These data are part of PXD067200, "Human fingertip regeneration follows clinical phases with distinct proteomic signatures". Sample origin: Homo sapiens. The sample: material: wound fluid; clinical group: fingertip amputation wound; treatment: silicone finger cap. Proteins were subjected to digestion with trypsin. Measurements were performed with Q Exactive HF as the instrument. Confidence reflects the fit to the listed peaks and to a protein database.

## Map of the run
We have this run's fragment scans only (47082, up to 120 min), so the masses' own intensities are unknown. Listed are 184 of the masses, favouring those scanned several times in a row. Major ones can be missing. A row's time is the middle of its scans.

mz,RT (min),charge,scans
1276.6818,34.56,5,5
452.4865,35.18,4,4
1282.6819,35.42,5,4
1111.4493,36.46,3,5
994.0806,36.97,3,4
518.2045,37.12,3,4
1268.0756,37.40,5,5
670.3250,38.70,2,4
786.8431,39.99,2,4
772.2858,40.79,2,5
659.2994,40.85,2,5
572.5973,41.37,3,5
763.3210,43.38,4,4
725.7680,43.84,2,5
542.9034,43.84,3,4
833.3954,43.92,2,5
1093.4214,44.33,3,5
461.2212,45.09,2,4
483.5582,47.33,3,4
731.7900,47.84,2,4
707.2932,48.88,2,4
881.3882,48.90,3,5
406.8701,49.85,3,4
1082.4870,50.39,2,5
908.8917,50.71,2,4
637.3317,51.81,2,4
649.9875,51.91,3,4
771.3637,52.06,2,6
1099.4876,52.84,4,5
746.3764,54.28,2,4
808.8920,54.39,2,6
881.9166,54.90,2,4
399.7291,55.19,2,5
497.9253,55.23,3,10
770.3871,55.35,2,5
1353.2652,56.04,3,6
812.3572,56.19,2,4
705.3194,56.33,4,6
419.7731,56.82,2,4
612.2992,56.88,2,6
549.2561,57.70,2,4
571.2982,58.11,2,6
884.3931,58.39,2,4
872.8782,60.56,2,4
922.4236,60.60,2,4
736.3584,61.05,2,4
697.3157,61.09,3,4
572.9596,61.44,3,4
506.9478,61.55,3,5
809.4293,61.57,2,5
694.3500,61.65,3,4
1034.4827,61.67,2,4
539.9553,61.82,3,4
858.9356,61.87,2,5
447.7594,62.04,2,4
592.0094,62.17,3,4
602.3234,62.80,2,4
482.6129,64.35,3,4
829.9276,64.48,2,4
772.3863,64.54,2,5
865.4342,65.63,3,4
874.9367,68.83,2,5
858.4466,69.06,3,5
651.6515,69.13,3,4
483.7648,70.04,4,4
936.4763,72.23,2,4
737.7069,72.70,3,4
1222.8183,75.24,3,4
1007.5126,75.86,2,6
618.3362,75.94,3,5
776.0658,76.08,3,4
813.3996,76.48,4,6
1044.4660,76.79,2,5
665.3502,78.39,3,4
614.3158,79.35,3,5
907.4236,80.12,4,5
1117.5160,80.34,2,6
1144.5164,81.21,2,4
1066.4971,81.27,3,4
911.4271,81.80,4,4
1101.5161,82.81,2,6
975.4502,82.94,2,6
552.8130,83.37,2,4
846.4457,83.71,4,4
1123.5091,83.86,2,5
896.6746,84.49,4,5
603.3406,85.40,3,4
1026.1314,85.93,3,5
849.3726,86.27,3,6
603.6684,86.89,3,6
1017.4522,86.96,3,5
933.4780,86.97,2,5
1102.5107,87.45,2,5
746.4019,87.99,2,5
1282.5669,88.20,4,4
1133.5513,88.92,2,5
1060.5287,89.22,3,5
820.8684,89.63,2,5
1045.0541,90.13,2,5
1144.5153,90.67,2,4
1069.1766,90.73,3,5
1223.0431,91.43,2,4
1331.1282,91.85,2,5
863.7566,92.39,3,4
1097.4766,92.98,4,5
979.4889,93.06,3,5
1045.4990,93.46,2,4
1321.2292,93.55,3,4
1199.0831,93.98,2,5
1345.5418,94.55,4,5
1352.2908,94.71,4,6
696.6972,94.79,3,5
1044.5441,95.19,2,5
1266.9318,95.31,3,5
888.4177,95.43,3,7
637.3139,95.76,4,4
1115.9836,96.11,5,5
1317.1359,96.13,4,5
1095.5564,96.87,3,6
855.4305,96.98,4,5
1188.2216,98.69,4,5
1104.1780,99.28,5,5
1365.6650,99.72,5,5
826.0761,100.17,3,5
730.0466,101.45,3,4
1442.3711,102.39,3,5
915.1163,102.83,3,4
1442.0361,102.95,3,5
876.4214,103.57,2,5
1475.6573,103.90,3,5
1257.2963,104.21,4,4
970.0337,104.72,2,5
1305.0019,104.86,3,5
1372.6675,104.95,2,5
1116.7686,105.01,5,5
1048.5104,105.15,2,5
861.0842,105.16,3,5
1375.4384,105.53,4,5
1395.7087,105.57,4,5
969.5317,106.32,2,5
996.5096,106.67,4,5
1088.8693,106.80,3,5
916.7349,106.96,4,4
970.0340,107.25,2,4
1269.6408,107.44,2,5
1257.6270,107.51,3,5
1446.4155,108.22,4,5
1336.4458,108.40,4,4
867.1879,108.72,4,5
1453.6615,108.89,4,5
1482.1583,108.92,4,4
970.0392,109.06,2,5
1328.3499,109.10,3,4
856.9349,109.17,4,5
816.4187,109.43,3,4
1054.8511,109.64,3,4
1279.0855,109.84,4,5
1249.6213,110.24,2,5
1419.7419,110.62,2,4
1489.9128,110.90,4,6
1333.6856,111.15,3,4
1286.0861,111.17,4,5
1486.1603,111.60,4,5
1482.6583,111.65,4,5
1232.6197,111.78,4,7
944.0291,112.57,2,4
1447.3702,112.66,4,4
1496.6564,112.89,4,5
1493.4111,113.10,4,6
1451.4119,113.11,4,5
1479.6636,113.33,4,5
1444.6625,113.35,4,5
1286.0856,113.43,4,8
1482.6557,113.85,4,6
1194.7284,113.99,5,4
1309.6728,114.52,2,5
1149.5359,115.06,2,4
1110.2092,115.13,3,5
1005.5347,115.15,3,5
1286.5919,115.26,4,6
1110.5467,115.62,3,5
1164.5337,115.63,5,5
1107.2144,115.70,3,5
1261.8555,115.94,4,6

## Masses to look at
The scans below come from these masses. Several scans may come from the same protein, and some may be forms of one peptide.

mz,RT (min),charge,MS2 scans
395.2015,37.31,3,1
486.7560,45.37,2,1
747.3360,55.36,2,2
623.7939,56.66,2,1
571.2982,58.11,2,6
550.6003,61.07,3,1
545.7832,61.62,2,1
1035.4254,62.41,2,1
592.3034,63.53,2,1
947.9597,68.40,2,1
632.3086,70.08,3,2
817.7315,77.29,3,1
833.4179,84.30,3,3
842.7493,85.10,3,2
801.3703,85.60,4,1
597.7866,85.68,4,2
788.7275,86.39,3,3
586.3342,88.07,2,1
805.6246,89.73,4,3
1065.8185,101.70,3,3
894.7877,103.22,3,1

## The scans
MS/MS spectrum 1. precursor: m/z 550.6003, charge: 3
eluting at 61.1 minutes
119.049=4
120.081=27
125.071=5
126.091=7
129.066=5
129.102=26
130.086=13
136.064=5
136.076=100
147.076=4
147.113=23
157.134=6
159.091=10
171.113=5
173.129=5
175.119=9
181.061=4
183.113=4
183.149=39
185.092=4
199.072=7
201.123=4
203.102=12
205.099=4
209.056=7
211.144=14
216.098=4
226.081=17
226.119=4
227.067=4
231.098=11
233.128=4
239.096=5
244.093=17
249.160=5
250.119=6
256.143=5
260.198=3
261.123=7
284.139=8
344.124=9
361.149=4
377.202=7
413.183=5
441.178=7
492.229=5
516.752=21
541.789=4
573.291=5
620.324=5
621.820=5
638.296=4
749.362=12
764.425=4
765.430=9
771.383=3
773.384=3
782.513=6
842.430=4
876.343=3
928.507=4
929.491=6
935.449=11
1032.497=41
Interpretation: ENYPLPWEKDTEK isolated at M+1 [confident, 99%]
Source protein: Phosphatidylinositol-glycan-specific phospholipase D (GPLD1, P80108)
Annotation: y1-H2O (129.102), y1-NH3 (130.086), imm. Y (136.076), y1 (147.113), imm. W (159.091), int(PL-CO) (183.149), int(TE-CO) (203.102), int(PL) (211.144), a2 (216.098), b2-H2O (226.081), b2-NH3 (227.067), int(TE) (231.098), int(YP-CO) (233.128), b2 (244.093), int(PW-CO) (256.143), int(YP) (261.123), int(PW) (284.139), y3 (377.202), int(PWE) (413.183), y4 (492.229), y8^2 (516.752), y9^2 (573.291), y5 (620.324), y10^2 (621.820), y6 (749.362), y7 (935.449), y8 (1032.497)

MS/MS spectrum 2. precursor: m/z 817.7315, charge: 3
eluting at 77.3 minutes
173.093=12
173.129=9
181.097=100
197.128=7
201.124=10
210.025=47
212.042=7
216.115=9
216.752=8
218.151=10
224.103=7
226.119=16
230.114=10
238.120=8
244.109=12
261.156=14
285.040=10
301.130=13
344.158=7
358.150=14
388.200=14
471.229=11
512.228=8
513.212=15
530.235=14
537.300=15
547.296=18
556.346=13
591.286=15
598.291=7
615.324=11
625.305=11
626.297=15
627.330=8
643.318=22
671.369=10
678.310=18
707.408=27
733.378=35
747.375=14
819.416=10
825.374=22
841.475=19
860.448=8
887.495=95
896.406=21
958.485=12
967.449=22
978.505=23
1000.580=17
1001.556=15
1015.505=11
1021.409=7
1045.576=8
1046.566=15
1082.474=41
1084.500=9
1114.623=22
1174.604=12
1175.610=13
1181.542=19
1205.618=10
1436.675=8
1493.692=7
Interpretation: PIAHQWPQGPSAVDAAFSWEEK [confident, 99%]
Source protein: Hemopexin (HPX, P02790)
Annotation: b8-NH3^2 (471.229), b5 (547.296), y5 (678.310), b6 (733.378), y6 (825.374), y7 (896.406), b8 (958.485), y8 (967.449), b9 (1015.505), y9 (1082.474), y10 (1181.542), y13 (1436.675), y14 (1493.692)

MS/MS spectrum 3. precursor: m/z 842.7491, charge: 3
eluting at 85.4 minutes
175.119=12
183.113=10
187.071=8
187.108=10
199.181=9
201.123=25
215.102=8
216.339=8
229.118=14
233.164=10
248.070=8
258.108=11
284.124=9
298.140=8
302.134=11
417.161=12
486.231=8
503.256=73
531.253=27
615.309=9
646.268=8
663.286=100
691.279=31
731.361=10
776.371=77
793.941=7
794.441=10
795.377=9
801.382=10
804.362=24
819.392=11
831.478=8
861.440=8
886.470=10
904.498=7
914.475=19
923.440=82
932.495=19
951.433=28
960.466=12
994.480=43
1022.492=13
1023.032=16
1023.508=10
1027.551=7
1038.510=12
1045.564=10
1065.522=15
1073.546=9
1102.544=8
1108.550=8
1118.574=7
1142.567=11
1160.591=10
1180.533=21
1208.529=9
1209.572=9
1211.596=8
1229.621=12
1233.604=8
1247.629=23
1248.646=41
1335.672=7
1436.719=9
Interpretation: EVGT[Formyl]PHGIILDSVDAAFIC[Carbamidomethyl]PGSSR [leaning, 80%]
Source protein: Hemopexin (HPX, P02790), if the peptide is right
Annotation: y1 (175.119), int(GT[Formyl]) (187.071), int(SV) (187.108), a2 (201.123), int(VD) (215.102), b2 (229.118), int(DAA) (258.108), int(GT[Formyl]P) (284.124), int(DSV) (302.134), int(DSVD) (417.161), y5-NH3 (486.231), y5 (503.256), b12-H2O^2 (615.309), y6-NH3 (646.268), y6 (663.286), b14^2 (731.361), y7 (776.371), b8-H2O (801.382), b8 (819.392), b9-H2O (914.475), y8 (923.440), b9 (932.495), y9 (994.480), b10-H2O (1027.551), b10 (1045.564), y10 (1065.522), b11-H2O (1142.567), b11 (1160.591), y11 (1180.533), b12-H2O (1229.621), b12 (1247.629)

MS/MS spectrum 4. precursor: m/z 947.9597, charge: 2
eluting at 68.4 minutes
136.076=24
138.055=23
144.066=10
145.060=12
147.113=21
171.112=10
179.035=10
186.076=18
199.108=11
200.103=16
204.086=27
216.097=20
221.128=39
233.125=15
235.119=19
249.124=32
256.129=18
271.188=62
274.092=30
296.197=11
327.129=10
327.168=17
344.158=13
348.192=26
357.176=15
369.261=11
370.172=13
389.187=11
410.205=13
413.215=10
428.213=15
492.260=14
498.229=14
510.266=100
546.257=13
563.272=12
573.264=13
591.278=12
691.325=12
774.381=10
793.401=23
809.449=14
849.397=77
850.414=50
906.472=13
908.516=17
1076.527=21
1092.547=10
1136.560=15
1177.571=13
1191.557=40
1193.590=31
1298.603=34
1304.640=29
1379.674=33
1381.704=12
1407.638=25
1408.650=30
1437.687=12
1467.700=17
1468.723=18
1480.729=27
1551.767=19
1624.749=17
Interpretation: SGAQATWTE[Carbamidomethyl]LPWPHEK [fairly confident, 90%]
Source protein: Hemopexin (HPX, P02790)
Annotation: b2 (145.060), y1 (147.113), b3 (216.097), b4-NH3 (327.129), b4 (344.158), y3 (413.215), y4-H2O (492.260), b6-H2O (498.229), y4 (510.266), y6 (793.401), y7 (906.472), y8 (1092.547), y9 (1193.590), y10 (1379.674), y11 (1480.729), y12 (1551.767)

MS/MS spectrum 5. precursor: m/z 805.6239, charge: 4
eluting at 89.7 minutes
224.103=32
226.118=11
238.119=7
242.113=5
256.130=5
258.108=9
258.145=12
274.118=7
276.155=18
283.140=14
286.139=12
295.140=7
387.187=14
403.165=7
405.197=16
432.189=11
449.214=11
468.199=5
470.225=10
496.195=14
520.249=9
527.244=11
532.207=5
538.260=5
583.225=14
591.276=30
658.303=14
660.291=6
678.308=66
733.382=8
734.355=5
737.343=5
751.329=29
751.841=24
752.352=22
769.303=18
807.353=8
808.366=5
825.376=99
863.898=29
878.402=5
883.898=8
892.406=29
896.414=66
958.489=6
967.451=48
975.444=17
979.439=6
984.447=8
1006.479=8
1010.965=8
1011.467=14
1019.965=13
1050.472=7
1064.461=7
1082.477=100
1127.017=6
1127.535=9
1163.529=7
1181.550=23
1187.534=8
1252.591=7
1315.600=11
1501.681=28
Against scan 2, this peptide measures about 768.29 Da heavier. Recurring here: that scan's y5, y6, y7, y8, y9 and y10. Shifted by that mass: scan 2's b5 to 1315.600 (b11 here), b6 to 1501.681 (b12 here).
Interpretation: DGWHSWPIAHQWPQGPSAVDAAFSWEEK [confident, 99%]
Source protein: Hemopexin (HPX, P02790)
Annotation: int(GPS-H2O) (224.103), int(PQ) (226.118), int(PSA-H2O) (238.119), int(GPS) (242.113), int(PSA) (256.130), int(DAA) (258.108), y2-H2O (258.145), int(SW) (274.118), y2 (276.155), int(PQG) (283.140), int(AVD) (286.139), y3-H2O (387.187), y3 (405.197), a4 (468.199), int(PSAVD) (470.225), b4 (496.195), int(SWEE) (532.207), int(PQGPSA) (538.260), b5 (583.225), y4 (591.276), b11^2 (658.303), y5-H2O (660.291), y5 (678.308), b6 (769.303), y6 (825.376), b14^2 (863.898), y7-H2O (878.402), b15-NH3^2 (883.898), b15^2 (892.406), y7 (896.414), y8 (967.451), b17-H2O^2 (975.444), b8 (979.439), b17^2 (984.447), b18-H2O^2 (1010.965), b18-H2O^2 iso1 (1011.467), b18^2 (1019.965), b9 (1050.472), y9-H2O (1064.461), y9 (1082.477), b20^2 (1127.017), y10-H2O (1163.529), y10 (1181.550), b10 (1187.534), y11 (1252.591), b11 (1315.600), b12 (1501.681)

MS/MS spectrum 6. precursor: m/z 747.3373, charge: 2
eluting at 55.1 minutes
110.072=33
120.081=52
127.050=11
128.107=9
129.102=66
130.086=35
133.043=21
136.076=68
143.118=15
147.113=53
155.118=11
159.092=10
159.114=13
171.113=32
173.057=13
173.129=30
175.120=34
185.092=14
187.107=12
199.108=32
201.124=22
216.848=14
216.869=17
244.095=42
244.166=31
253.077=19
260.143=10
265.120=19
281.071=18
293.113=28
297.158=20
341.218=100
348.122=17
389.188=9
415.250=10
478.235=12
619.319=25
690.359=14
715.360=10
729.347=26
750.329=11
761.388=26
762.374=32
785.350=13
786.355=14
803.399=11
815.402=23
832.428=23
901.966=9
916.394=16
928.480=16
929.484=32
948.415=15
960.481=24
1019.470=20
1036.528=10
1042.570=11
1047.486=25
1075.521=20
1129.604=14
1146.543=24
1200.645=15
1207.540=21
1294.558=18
Interpretation: AEM[Oxidation]ADQAS[Formyl]AWLTR [doubtful, 20%]; else AEM[Oxidation]ADQASAWLT[Formyl]R [doubtful, 15%]
Source protein: Complement C4-A (C4A, P0C0L4), if the peptide is right
Annotation under the best match: imm. W (159.092), y1 (175.120), b3 (348.122), y6 (761.388), y7-NH3 (815.402), y7 (832.428), y8 (960.481), y9 (1075.521), y10 (1146.543)

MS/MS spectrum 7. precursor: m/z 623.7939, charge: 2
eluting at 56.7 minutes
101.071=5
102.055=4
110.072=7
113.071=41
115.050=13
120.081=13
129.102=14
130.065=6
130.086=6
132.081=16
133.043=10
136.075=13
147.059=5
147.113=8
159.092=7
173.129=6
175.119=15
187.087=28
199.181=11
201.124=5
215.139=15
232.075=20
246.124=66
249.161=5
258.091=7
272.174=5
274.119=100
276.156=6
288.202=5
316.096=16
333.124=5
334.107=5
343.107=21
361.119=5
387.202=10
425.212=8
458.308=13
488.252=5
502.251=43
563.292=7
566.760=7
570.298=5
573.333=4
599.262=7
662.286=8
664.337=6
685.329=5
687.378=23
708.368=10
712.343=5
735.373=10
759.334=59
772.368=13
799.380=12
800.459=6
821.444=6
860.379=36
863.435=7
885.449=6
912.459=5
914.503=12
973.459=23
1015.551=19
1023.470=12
Interpretation: SWITPC[Carbamidomethyl]PEEK [confident, 99%]
Source protein: Phosphatidylinositol-glycan-specific phospholipase D (GPLD1, P80108)
Annotation: imm. E (102.055), y1-H2O (129.102), y1-NH3 (130.086), imm. C(cam) (133.043), y1 (147.113), imm. W (159.092), int(IT) (215.139), a2 (246.124), int(PC[Carbamidomethyl]) (258.091), b2 (274.119), y2 (276.156), b3 (387.202), b4 (488.252), y4 (502.251), y5 (662.286), y6 (759.334), y7 (860.379), y8 (973.459)

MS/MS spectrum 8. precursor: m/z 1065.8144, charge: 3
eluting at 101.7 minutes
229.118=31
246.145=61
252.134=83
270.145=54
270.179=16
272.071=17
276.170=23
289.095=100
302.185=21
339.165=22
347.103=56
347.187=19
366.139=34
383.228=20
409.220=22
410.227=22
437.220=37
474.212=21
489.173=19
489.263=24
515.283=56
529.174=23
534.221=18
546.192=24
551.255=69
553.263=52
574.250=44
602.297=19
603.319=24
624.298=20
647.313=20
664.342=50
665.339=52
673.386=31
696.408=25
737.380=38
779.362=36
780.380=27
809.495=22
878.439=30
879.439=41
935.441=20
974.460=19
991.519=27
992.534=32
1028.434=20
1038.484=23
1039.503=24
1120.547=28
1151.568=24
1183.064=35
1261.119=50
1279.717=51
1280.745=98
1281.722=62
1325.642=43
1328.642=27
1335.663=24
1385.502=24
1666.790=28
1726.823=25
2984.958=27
Interpretation: GEC[Carbamidomethyl]QAEGVLFFQ[Deamidated]GDREWFWDLATGTM[Oxidation]K [tentative, 45%]; else GEC[Carbamidomethyl]QAEGVLFFQGDREWFWDLATGTM[Oxidation]K isolated at M+1 [doubtful, 35%]
Source protein: Hemopexin (HPX, P02790), if the peptide is right
Annotation under the best match: b3 (347.103), y5-CH4SO (489.263), b5-NH3 (529.174), b5 (546.192), y5 (553.263), y6 (624.298), y7-CH4SO (673.386), y7 (737.380), y9 (1038.484), y19^2 (1183.064), y21^2 (1261.119), y22^2 (1325.642)

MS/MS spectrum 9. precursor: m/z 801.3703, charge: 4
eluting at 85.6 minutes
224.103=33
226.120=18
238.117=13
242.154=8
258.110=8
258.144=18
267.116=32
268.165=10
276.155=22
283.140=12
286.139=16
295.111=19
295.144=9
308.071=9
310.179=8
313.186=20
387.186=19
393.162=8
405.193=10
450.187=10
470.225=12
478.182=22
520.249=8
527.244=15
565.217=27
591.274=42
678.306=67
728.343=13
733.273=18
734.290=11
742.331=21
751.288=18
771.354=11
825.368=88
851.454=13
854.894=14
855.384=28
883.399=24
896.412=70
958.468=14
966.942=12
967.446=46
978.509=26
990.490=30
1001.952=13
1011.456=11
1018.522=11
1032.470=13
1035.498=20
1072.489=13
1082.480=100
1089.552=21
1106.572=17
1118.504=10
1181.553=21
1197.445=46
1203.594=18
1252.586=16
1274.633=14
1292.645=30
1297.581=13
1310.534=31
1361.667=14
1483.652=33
Interpretation: DGWHSWPIAHQWPQ[Ammonia-loss]GPSAVDAAFSWEEK [doubtful, 25%]; else DGWHSWPIAHQ[Ammonia-loss]WPQGPSAVDAAFSWEEK [doubtful, 15%]
Source protein: Hemopexin (HPX, P02790), if the peptide is right
Annotation under the best match: int(DAA) (258.110), y2-H2O (258.144), y2 (276.155), int(AVD) (286.139), y3-H2O (387.186), y3 (405.193), int(PSAVD) (470.225), b4-H2O (478.182), b5-H2O (565.217), y4 (591.274), y5 (678.306), b12-H2O^2 (742.331), b6-H2O (751.288), y6 (825.368), b14^2 (855.384), y7 (896.412), b17-H2O^2 (966.942), y8 (967.446), b18^2 (1011.456), b9-H2O (1032.470), y9 (1082.480), b20^2 (1118.504), y10 (1181.553), y11 (1252.586), b11-H2O (1297.581), b12-H2O (1483.652)

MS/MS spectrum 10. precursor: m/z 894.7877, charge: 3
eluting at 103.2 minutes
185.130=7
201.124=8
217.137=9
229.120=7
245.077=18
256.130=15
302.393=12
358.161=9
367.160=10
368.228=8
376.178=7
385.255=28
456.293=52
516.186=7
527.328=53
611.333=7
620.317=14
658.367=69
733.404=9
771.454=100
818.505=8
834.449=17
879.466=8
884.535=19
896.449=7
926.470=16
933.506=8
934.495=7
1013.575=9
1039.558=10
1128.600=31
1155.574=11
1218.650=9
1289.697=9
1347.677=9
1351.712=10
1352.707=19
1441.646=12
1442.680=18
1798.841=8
Interpretation: FGGVLHLSDLDDDGLDEIIMAAPLR [confident, 99%]
Source protein: Phosphatidylinositol-glycan-specific phospholipase D (GPLD1, P80108)
Annotation: int(LS) (201.124), int(DL) (229.120), int(DE) (245.077), int(LDE) (358.161), y3-NH3 (368.228), y3 (385.255), y4 (456.293), y5 (527.328), b6 (611.333), y6 (658.367), y7 (771.454), y8 (884.535), b9 (926.470), y9 (1013.575), b10 (1039.558), y10 (1128.600), b14 (1441.646)

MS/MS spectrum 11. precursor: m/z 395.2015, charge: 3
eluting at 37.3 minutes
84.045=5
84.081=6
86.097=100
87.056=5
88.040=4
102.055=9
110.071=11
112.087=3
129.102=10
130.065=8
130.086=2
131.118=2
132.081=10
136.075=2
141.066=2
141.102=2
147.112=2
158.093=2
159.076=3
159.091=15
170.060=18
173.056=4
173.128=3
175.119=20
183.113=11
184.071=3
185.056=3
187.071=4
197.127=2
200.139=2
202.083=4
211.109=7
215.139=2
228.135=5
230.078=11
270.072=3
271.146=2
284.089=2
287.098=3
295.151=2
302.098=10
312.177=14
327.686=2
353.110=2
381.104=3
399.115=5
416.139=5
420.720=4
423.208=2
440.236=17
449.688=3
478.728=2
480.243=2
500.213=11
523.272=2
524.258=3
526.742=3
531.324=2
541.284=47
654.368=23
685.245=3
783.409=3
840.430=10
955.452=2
Interpretation: no confident match

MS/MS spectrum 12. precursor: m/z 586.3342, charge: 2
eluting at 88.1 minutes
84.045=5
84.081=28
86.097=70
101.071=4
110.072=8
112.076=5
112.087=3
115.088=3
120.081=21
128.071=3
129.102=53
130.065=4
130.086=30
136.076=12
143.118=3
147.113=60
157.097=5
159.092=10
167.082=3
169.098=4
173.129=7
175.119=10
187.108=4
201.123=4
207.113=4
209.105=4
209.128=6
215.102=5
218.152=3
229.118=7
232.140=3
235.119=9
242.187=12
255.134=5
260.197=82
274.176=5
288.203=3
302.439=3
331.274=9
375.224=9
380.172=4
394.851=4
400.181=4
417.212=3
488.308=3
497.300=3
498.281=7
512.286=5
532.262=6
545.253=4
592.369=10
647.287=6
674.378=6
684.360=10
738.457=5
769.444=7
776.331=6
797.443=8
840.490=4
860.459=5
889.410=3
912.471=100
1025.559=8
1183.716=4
Interpretation: [Acetyl]-RLWWLDLK [leaning, 75%]
Source protein: Hemopexin (HPX, P02790), if the peptide is right
Annotation: imm. K-NH3 (84.081), imm. L/I (86.097), imm. R-NH3 (112.087), y1-H2O (129.102), y1-NH3 (130.086), y1 (147.113), imm. W (159.092), int(LD-CO) (201.123), int(LD) (229.118), y2-H2O (242.187), y2 (260.197), y3 (375.224), y4 (488.308), b3 (498.281), y5 (674.378), b4 (684.360), a5 (769.444), b5 (797.443), y6 (860.459), b6 (912.471), b7 (1025.559)

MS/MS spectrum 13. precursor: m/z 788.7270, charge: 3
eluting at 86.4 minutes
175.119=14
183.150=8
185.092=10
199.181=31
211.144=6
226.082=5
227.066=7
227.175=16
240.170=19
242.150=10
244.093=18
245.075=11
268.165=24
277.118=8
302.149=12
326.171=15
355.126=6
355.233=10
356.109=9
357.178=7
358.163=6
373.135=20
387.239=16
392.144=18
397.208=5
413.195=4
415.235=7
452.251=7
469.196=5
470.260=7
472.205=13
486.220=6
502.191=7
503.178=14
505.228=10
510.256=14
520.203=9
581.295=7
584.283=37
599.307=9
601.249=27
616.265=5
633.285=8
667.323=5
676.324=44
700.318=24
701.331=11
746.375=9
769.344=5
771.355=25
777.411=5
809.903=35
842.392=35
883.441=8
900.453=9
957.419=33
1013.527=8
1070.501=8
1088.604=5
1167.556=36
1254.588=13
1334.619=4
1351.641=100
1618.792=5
Interpretation: LLQDEFPGIPSPLDAAVEC[Carbamidomethyl]HR [confident, 99%]
Source protein: Hemopexin (HPX, P02790)
Annotation: y1 (175.119), int(IP-CO) (183.150), int(PS) (185.092), a2 (199.181), int(IP) (211.144), int(DE-H2O) (227.066), b2 (227.175), int(LQ) (242.150), int(QD) (244.093), int(DE) (245.075), int(PGI) (268.165), int(EF) (277.118), int(FPG) (302.149), int(PLD) (326.171), int(QDE-H2O) (355.126), b3 (355.233), int(LQD) (357.178), int(QDE) (373.135), int(DEF) (392.144), int(PLDA) (397.208), int(FPGI) (415.235), b4-H2O (452.251), b4 (470.260), y3 (472.205), int(LQDE) (486.220), int(PSPLD) (510.256), int(QDEF) (520.203), b5-H2O (581.295), y10^2 (584.283), b5 (599.307), y4 (601.249), y12-H2O^2 (667.323), y12^2 (676.324), y5 (700.318), b6 (746.375), y6 (771.355), y15^2 (809.903), y7 (842.392), y16^2 (883.441), b8 (900.453), y8 (957.419), b9 (1013.527), y9 (1070.501), y10 (1167.556), y11 (1254.588), y12-NH3 (1334.619), y12 (1351.641), y15 (1618.792)

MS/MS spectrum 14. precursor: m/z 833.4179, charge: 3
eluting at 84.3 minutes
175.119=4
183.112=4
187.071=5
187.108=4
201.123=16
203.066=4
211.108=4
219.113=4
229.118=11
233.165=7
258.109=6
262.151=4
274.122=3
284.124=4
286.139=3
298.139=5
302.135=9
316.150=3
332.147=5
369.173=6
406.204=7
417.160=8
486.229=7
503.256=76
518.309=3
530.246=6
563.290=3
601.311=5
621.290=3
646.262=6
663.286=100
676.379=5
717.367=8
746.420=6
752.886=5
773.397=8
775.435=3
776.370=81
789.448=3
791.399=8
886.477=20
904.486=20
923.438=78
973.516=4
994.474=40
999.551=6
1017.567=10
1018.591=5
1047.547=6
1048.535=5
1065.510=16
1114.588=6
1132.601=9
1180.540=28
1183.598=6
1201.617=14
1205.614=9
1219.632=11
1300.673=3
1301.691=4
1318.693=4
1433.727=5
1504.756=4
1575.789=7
Interpretation: EVGTPHGIILDSVDAAFIC[Carbamidomethyl]PGSSR [confident, 99%]
Source protein: Hemopexin (HPX, P02790)
Annotation: y1 (175.119), int(DA) (187.071), int(SV) (187.108), a2 (201.123), int(DS) (203.066), b2-H2O (211.108), int(AF) (219.113), b2 (229.118), int(DAA) (258.109), y2 (262.151), int(IC[Carbamidomethyl]) (274.122), int(DSV-H2O) (284.124), b3 (286.139), int(LDS-H2O) (298.139), int(DSV) (302.135), int(LDS) (316.150), y6^2 (332.147), b4-H2O (369.173), y4 (406.204), int(DSVD) (417.160), y5-NH3 (486.229), y5 (503.256), int(PHGII) (518.309), b12-H2O^2 (601.311), b6 (621.290), y6-NH3 (646.262), y6 (663.286), b14^2 (717.367), b15^2 (752.886), b8-H2O (773.397), y7 (776.370), b8 (791.399), b9-H2O (886.477), b9 (904.486), y8 (923.438), y9 (994.474), b10-H2O (999.551), b10 (1017.567), y10 (1065.510), b11-H2O (1114.588), b11 (1132.601), y11 (1180.540), b12-H2O (1201.617), b12 (1219.632), b13-H2O (1300.673), b13 (1318.693), b14 (1433.727), b15 (1504.756), b16 (1575.789)

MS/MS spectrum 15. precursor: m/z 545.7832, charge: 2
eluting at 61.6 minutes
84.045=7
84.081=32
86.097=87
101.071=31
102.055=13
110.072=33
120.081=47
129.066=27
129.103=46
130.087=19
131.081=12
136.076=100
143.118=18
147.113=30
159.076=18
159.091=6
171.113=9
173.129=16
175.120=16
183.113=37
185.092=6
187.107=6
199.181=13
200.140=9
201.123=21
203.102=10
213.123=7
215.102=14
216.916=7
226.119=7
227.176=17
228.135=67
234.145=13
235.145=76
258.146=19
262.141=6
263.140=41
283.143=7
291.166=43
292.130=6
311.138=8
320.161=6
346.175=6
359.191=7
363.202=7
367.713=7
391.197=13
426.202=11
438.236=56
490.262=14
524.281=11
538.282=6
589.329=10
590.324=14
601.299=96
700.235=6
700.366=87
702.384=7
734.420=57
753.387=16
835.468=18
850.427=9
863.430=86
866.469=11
Interpretation: GAVYVYFGSK [confident, 99%]
Source protein: Phosphatidylinositol-glycan-specific phospholipase D (GPLD1, P80108)
Annotation: imm. K-NH3 (84.081), a2 (101.071), imm. F (120.081), b2 (129.066), y1-H2O (129.103), y1-NH3 (130.087), imm. Y (136.076), int(AV-CO) (143.118), y1 (147.113), int(AV) (171.113), a3 (200.140), b3 (228.135), y2 (234.145), int(VY-CO) (235.145), int(VY) (263.140), int(YF-CO) (283.143), y3 (291.166), int(FGS) (292.130), int(YF) (311.138), a4 (363.202), b4 (391.197), int(YVY) (426.202), y4 (438.236), b5 (490.262), y5 (601.299), y6 (700.366), y7 (863.430)

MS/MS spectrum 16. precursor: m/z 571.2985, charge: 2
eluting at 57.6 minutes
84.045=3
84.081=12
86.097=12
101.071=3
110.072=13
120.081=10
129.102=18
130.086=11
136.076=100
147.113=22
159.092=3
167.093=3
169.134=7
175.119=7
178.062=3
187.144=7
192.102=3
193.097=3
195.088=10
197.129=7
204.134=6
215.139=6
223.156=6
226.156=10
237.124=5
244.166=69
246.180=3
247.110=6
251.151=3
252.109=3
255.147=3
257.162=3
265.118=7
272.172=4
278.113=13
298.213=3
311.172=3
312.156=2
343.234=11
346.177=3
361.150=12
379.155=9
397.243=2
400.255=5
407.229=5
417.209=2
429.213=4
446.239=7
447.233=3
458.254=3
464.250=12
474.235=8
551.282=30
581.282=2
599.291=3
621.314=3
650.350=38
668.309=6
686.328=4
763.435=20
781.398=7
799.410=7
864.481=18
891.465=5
Interpretation: GGYTLVSGYPK [confident, 99%]
Source protein: Hemopexin (HPX, P02790)
Annotation: imm. K-NH3 (84.081), imm. L/I (86.097), y1-H2O (129.102), y1-NH3 (130.086), imm. Y (136.076), y1 (147.113), int(TL-CO) (187.144), int(TL-H2O) (197.129), int(TL) (215.139), y2-H2O (226.156), int(YT-CO) (237.124), y2 (244.166), int(YT) (265.118), b3 (278.113), b4-H2O (361.150), y3 (407.229), y4-H2O (446.239), y4 (464.250), b5-H2O (474.235), y5 (551.282), y6 (650.350), y7 (763.435), y8 (864.481)

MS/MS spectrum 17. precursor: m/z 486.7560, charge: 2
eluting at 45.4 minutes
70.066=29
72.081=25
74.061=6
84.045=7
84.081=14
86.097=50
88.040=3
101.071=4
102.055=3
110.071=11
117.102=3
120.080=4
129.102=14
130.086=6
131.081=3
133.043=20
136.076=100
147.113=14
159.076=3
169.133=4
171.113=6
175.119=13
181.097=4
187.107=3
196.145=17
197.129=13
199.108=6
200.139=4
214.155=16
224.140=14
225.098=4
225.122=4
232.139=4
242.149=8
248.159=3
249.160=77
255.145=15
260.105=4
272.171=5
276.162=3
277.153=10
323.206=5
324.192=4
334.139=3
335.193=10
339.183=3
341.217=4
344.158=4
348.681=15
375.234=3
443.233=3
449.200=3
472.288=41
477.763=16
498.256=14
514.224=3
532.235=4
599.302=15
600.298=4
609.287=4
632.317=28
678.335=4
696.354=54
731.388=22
Interpretation: LYPTYSTK [confident, 99%]
Source protein: Phosphatidylinositol-glycan-specific phospholipase D (GPLD1, P80108)
Annotation: imm. P (70.066), imm. T (74.061), imm. K-NH3 (84.081), imm. L/I (86.097), y1-H2O (129.102), y1-NH3 (130.086), imm. Y (136.076), y1 (147.113), int(PT-CO) (171.113), int(PT-H2O) (181.097), int(PT) (199.108), y2 (248.159), a2 (249.160), b2 (277.153), y3 (335.193), y6^2 (348.681), int(PTYS) (449.200), y4 (498.256), y5 (599.302), y6 (696.354)
Likely co-fragmented peptide: QLVC[Carbamidomethyl]PVTR, charge 2, m/z 486.77; its peaks: y1 (175.119), b2 (242.149), b3 (341.217), y3 (375.234), y4 (472.288), y5 (632.317), y6 (731.388)

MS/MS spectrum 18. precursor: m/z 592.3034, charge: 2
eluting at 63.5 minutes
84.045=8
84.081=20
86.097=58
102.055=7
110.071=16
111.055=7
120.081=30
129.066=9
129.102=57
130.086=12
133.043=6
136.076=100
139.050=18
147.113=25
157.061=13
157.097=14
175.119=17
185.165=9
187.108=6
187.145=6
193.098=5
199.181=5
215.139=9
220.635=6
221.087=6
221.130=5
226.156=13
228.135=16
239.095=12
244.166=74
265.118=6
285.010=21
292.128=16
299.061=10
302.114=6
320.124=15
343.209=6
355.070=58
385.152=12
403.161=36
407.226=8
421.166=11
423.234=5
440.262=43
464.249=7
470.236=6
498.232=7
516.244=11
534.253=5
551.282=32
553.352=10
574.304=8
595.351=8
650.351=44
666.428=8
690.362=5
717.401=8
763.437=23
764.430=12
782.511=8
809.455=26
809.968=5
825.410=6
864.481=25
Against scan 16, the neutral mass is about 42.01 Da heavier. The peaks in common include that scan's y1, y2, y3, y4, y5, y6, y7 and y8. Shifted by that mass: scan 16's b3 to 320.124.
Interpretation: [Acetyl]-GGYTLVSGYPK [fairly confident, 85%]
Source protein: Hemopexin (HPX, P02790)
Annotation: imm. K-NH3 (84.081), imm. L/I (86.097), a2 (129.066), y1-H2O (129.102), y1-NH3 (130.086), imm. Y (136.076), b2-H2O (139.050), y1 (147.113), b2 (157.061), int(VS) (187.108), int(TL-CO) (187.145), int(TL) (215.139), y2-H2O (226.156), y2 (244.166), int(YT) (265.118), a3 (292.128), b3-H2O (302.114), b3 (320.124), b4-H2O (403.161), y3 (407.226), y4 (464.249), b5-H2O (516.244), b5 (534.253), y5 (551.282), y6 (650.351), y7 (763.437), y8 (864.481)

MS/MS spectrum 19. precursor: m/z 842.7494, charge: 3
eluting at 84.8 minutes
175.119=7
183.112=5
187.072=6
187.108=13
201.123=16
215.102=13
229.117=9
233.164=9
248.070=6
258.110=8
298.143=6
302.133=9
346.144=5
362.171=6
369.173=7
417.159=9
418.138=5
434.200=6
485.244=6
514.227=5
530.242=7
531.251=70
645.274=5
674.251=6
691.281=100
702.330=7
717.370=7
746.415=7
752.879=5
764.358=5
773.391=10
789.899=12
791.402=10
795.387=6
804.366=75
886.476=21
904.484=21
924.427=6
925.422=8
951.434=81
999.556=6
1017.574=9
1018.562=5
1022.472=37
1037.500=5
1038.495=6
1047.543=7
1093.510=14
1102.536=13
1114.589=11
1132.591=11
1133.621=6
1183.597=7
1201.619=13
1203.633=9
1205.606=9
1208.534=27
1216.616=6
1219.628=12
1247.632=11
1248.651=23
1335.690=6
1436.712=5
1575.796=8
Interpretation: EVGTPHGIILDSVDAAFIC[Carbamidomethyl]PGSS[Formyl]R [tentative, 45%]; else EVGTPHGIILDSVDAAFIC[Carbamidomethyl]PGS[Formyl]SR [tentative, 45%]
Source protein: Hemopexin (HPX, P02790)
Annotation under the best match: y1 (175.119), int(DA) (187.072), int(SV) (187.108), a2 (201.123), int(VD) (215.102), b2 (229.117), int(DAA) (258.110), int(DSV) (302.133), y6^2 (346.144), b4-H2O (369.173), int(DSVD) (417.159), y4 (434.200), y5-NH3 (514.227), y5 (531.251), y6-NH3 (674.251), y6 (691.281), b14^2 (717.370), b15^2 (752.879), b8-H2O (773.391), b8 (791.402), y7 (804.366), b9-H2O (886.476), b9 (904.484), y8 (951.434), b10-H2O (999.556), b10 (1017.574), y9 (1022.472), y10 (1093.510), b11-H2O (1114.589), b11 (1132.591), b12-H2O (1201.619), y11 (1208.534), b12 (1219.628), b16 (1575.796)

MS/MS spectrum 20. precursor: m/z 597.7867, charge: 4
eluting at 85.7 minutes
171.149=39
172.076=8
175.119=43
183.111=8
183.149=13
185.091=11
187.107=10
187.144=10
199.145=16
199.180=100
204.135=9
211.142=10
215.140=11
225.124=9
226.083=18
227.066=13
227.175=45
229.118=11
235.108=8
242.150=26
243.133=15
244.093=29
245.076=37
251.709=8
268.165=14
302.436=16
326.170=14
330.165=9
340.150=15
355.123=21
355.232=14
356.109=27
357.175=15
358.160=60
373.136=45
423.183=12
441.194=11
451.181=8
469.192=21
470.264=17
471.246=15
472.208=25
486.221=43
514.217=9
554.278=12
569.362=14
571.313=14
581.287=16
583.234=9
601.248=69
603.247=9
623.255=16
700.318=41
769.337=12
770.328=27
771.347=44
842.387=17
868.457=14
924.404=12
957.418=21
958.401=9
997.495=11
Compared with scan 13, this peptide measures about 23.96 Da heavier. Shared peaks include scan 13's b4, y1, y3, y4, y5, y6, y7 and y8. Moved by the same mass: that scan's b5 to 623.255, b6 to 770.328, b8 to 924.404.
Interpretation: LLQDEFPGIPSPLDAAVEC[Carbamidomethyl]HR + an aluminium ion in place of three protons (+23.958 Da) (site open) [fairly confident, 90%]
Source protein: Hemopexin (HPX, P02790)
Annotation: y1 (175.119), a2 (199.180), b2 (227.175), int(AAV) (242.150), int(PGI) (268.165), int(PLD) (326.170), b3 (355.232), int(LQD) (357.175), b4 (470.264), y3 (472.208), int(PSPLDA) (581.287), y4-H2O (583.234), y4 (601.248), b5 (623.255), y5 (700.318), b6 (770.328), y6 (771.347), y7 (842.387), b8 (924.404), y8 (957.418)

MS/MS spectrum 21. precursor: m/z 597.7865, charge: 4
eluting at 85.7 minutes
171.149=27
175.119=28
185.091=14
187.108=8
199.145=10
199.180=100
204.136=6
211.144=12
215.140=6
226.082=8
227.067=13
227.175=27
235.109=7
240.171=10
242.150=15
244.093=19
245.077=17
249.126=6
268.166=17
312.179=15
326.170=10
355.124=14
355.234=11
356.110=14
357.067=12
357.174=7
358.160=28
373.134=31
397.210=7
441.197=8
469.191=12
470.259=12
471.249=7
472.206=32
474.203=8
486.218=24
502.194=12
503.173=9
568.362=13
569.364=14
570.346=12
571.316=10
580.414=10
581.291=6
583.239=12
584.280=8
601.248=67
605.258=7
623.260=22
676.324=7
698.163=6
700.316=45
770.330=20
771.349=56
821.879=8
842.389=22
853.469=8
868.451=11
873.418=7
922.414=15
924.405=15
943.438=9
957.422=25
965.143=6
The same precursor as scan 20 and at about the same time. Recurring here: scan 20's b8, y1, y3, y4, y5, y6, y7 and y8.
Interpretation: LLQDEFPGIPSPLDAAVEC[Carbamidomethyl]HR plus an aluminium ion in place of three protons (+23.958 Da), site not determined [fairly confident, 90%]
Source protein: Hemopexin (HPX, P02790)
Annotation: y1 (175.119), int(PS) (185.091), a2 (199.180), int(IP) (211.144), b2 (227.175), int(LQ) (242.150), int(QD) (244.093), int(PGI) (268.166), y2 (312.179), int(PLD) (326.170), b3 (355.234), int(LQD) (357.174), int(PLDA) (397.210), b4 (470.259), y3 (472.206), int(PSPLDA) (581.291), y4-H2O (583.239), y10^2 (584.280), y4 (601.248), b5-H2O (605.258), b5 (623.260), y12^2 (676.324), y5 (700.316), b6 (770.330), y6 (771.349), y7 (842.389), b8 (924.405), y8 (957.422)

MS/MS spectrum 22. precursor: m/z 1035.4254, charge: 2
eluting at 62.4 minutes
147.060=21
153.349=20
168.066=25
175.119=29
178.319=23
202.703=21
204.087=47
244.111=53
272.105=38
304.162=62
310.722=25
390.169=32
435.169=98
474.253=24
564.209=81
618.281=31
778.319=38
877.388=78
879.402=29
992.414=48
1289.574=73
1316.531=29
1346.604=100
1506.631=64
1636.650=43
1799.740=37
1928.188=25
Interpretation: [Carbamyl]-MPYEC[Carbamidomethyl]GPSLDVC[Carbamidomethyl]AQDER [fairly confident, 85%]
Source protein: Complement component C7 (C7, P10643)
Annotation: a1 (147.060), y1 (175.119), a2 (244.111), b2 (272.105), y2 (304.162), int(PYE) (390.169), b3 (435.169), b4 (564.209), y5 (618.281), y6 (778.319), y7 (877.388), y8 (992.414), y11 (1289.574), y12 (1346.604), y13 (1506.631)

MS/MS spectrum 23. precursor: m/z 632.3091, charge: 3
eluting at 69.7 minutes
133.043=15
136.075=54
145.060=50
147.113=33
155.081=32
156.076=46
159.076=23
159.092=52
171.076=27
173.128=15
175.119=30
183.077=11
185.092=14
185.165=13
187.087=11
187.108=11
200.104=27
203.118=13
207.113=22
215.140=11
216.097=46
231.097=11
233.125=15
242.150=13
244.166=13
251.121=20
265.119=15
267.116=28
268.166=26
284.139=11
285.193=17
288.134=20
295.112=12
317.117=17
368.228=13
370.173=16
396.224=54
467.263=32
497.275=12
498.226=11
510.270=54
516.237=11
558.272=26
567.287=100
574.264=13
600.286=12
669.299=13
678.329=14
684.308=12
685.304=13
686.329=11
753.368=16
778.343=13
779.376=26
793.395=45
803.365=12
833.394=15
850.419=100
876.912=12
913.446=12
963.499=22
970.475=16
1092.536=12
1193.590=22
Interpretation: no reliable match

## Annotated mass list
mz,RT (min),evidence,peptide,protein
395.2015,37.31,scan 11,unassigned,-
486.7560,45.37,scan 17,LYPTYSTK,GPLD1
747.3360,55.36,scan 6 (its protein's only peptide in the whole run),AEM[Oxidation]ADQAS[Formyl]AWLTR (only a guess),"C4A, if the peptide is right (rests on one peptide)"
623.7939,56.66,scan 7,SWITPC[Carbamidomethyl]PEEK,GPLD1
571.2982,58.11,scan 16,GGYTLVSGYPK,HPX
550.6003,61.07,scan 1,ENYPLPWEKDTEK isolated at M+1,GPLD1
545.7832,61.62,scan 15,GAVYVYFGSK,GPLD1
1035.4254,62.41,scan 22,[Carbamyl]-MPYEC[Carbamidomethyl]GPSLDVC[Carbamidomethyl]AQDER,C7
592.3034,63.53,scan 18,[Acetyl]-GGYTLVSGYPK,HPX
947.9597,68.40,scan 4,SGAQATWTE[Carbamidomethyl]LPWPHEK,HPX
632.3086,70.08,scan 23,unassigned,-
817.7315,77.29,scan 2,PIAHQWPQGPSAVDAAFSWEEK,HPX
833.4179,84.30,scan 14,EVGTPHGIILDSVDAAFIC[Carbamidomethyl]PGSSR,HPX
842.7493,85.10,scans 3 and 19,EVGT[Formyl]PHGIILDSVDAAFIC[Carbamidomethyl]PGSSR (uncertain),"HPX, if the peptide is right"
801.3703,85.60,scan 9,DGWHSWPIAHQWPQ[Ammonia-loss]GPSAVDAAFSWEEK (only a guess),"HPX, if the peptide is right"
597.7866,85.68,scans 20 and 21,"LLQDEFPGIPSPLDAAVEC[Carbamidomethyl]HR plus an aluminium ion in place of three protons (+23.958 Da), site not determined",HPX
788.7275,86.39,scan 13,LLQDEFPGIPSPLDAAVEC[Carbamidomethyl]HR,HPX
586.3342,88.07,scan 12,[Acetyl]-RLWWLDLK (uncertain),"HPX, if the peptide is right"
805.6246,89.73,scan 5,DGWHSWPIAHQWPQGPSAVDAAFSWEEK,HPX
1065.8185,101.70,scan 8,GEC[Carbamidomethyl]QAEGVLFFQ[Deamidated]GDREWFWDLATGTM[Oxidation]K (only a guess),"HPX, if the peptide is right"
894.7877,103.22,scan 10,FGGVLHLSDLDDDGLDEIIMAAPLR,GPLD1

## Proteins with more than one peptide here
- Scans 1, 7, 10, 15 and 17: 5 peptides of Phosphatidylinositol-glycan-specific phospholipase D (GPLD1, P80108). These scans cover residues 102-114, 228-235, 483-492, 718-742 and 777-786 of its 840 residues.
- Scans 2, 4, 5, 13, 14, 16, 18, 19, 20 and 21: 6 peptides of Hemopexin (HPX, P02790). These scans cover residues 131-151, 290-317, 333-343, 348-371 and 387-402 of its 462 residues. Scans 3, 8, 9 and 12 may belong here too.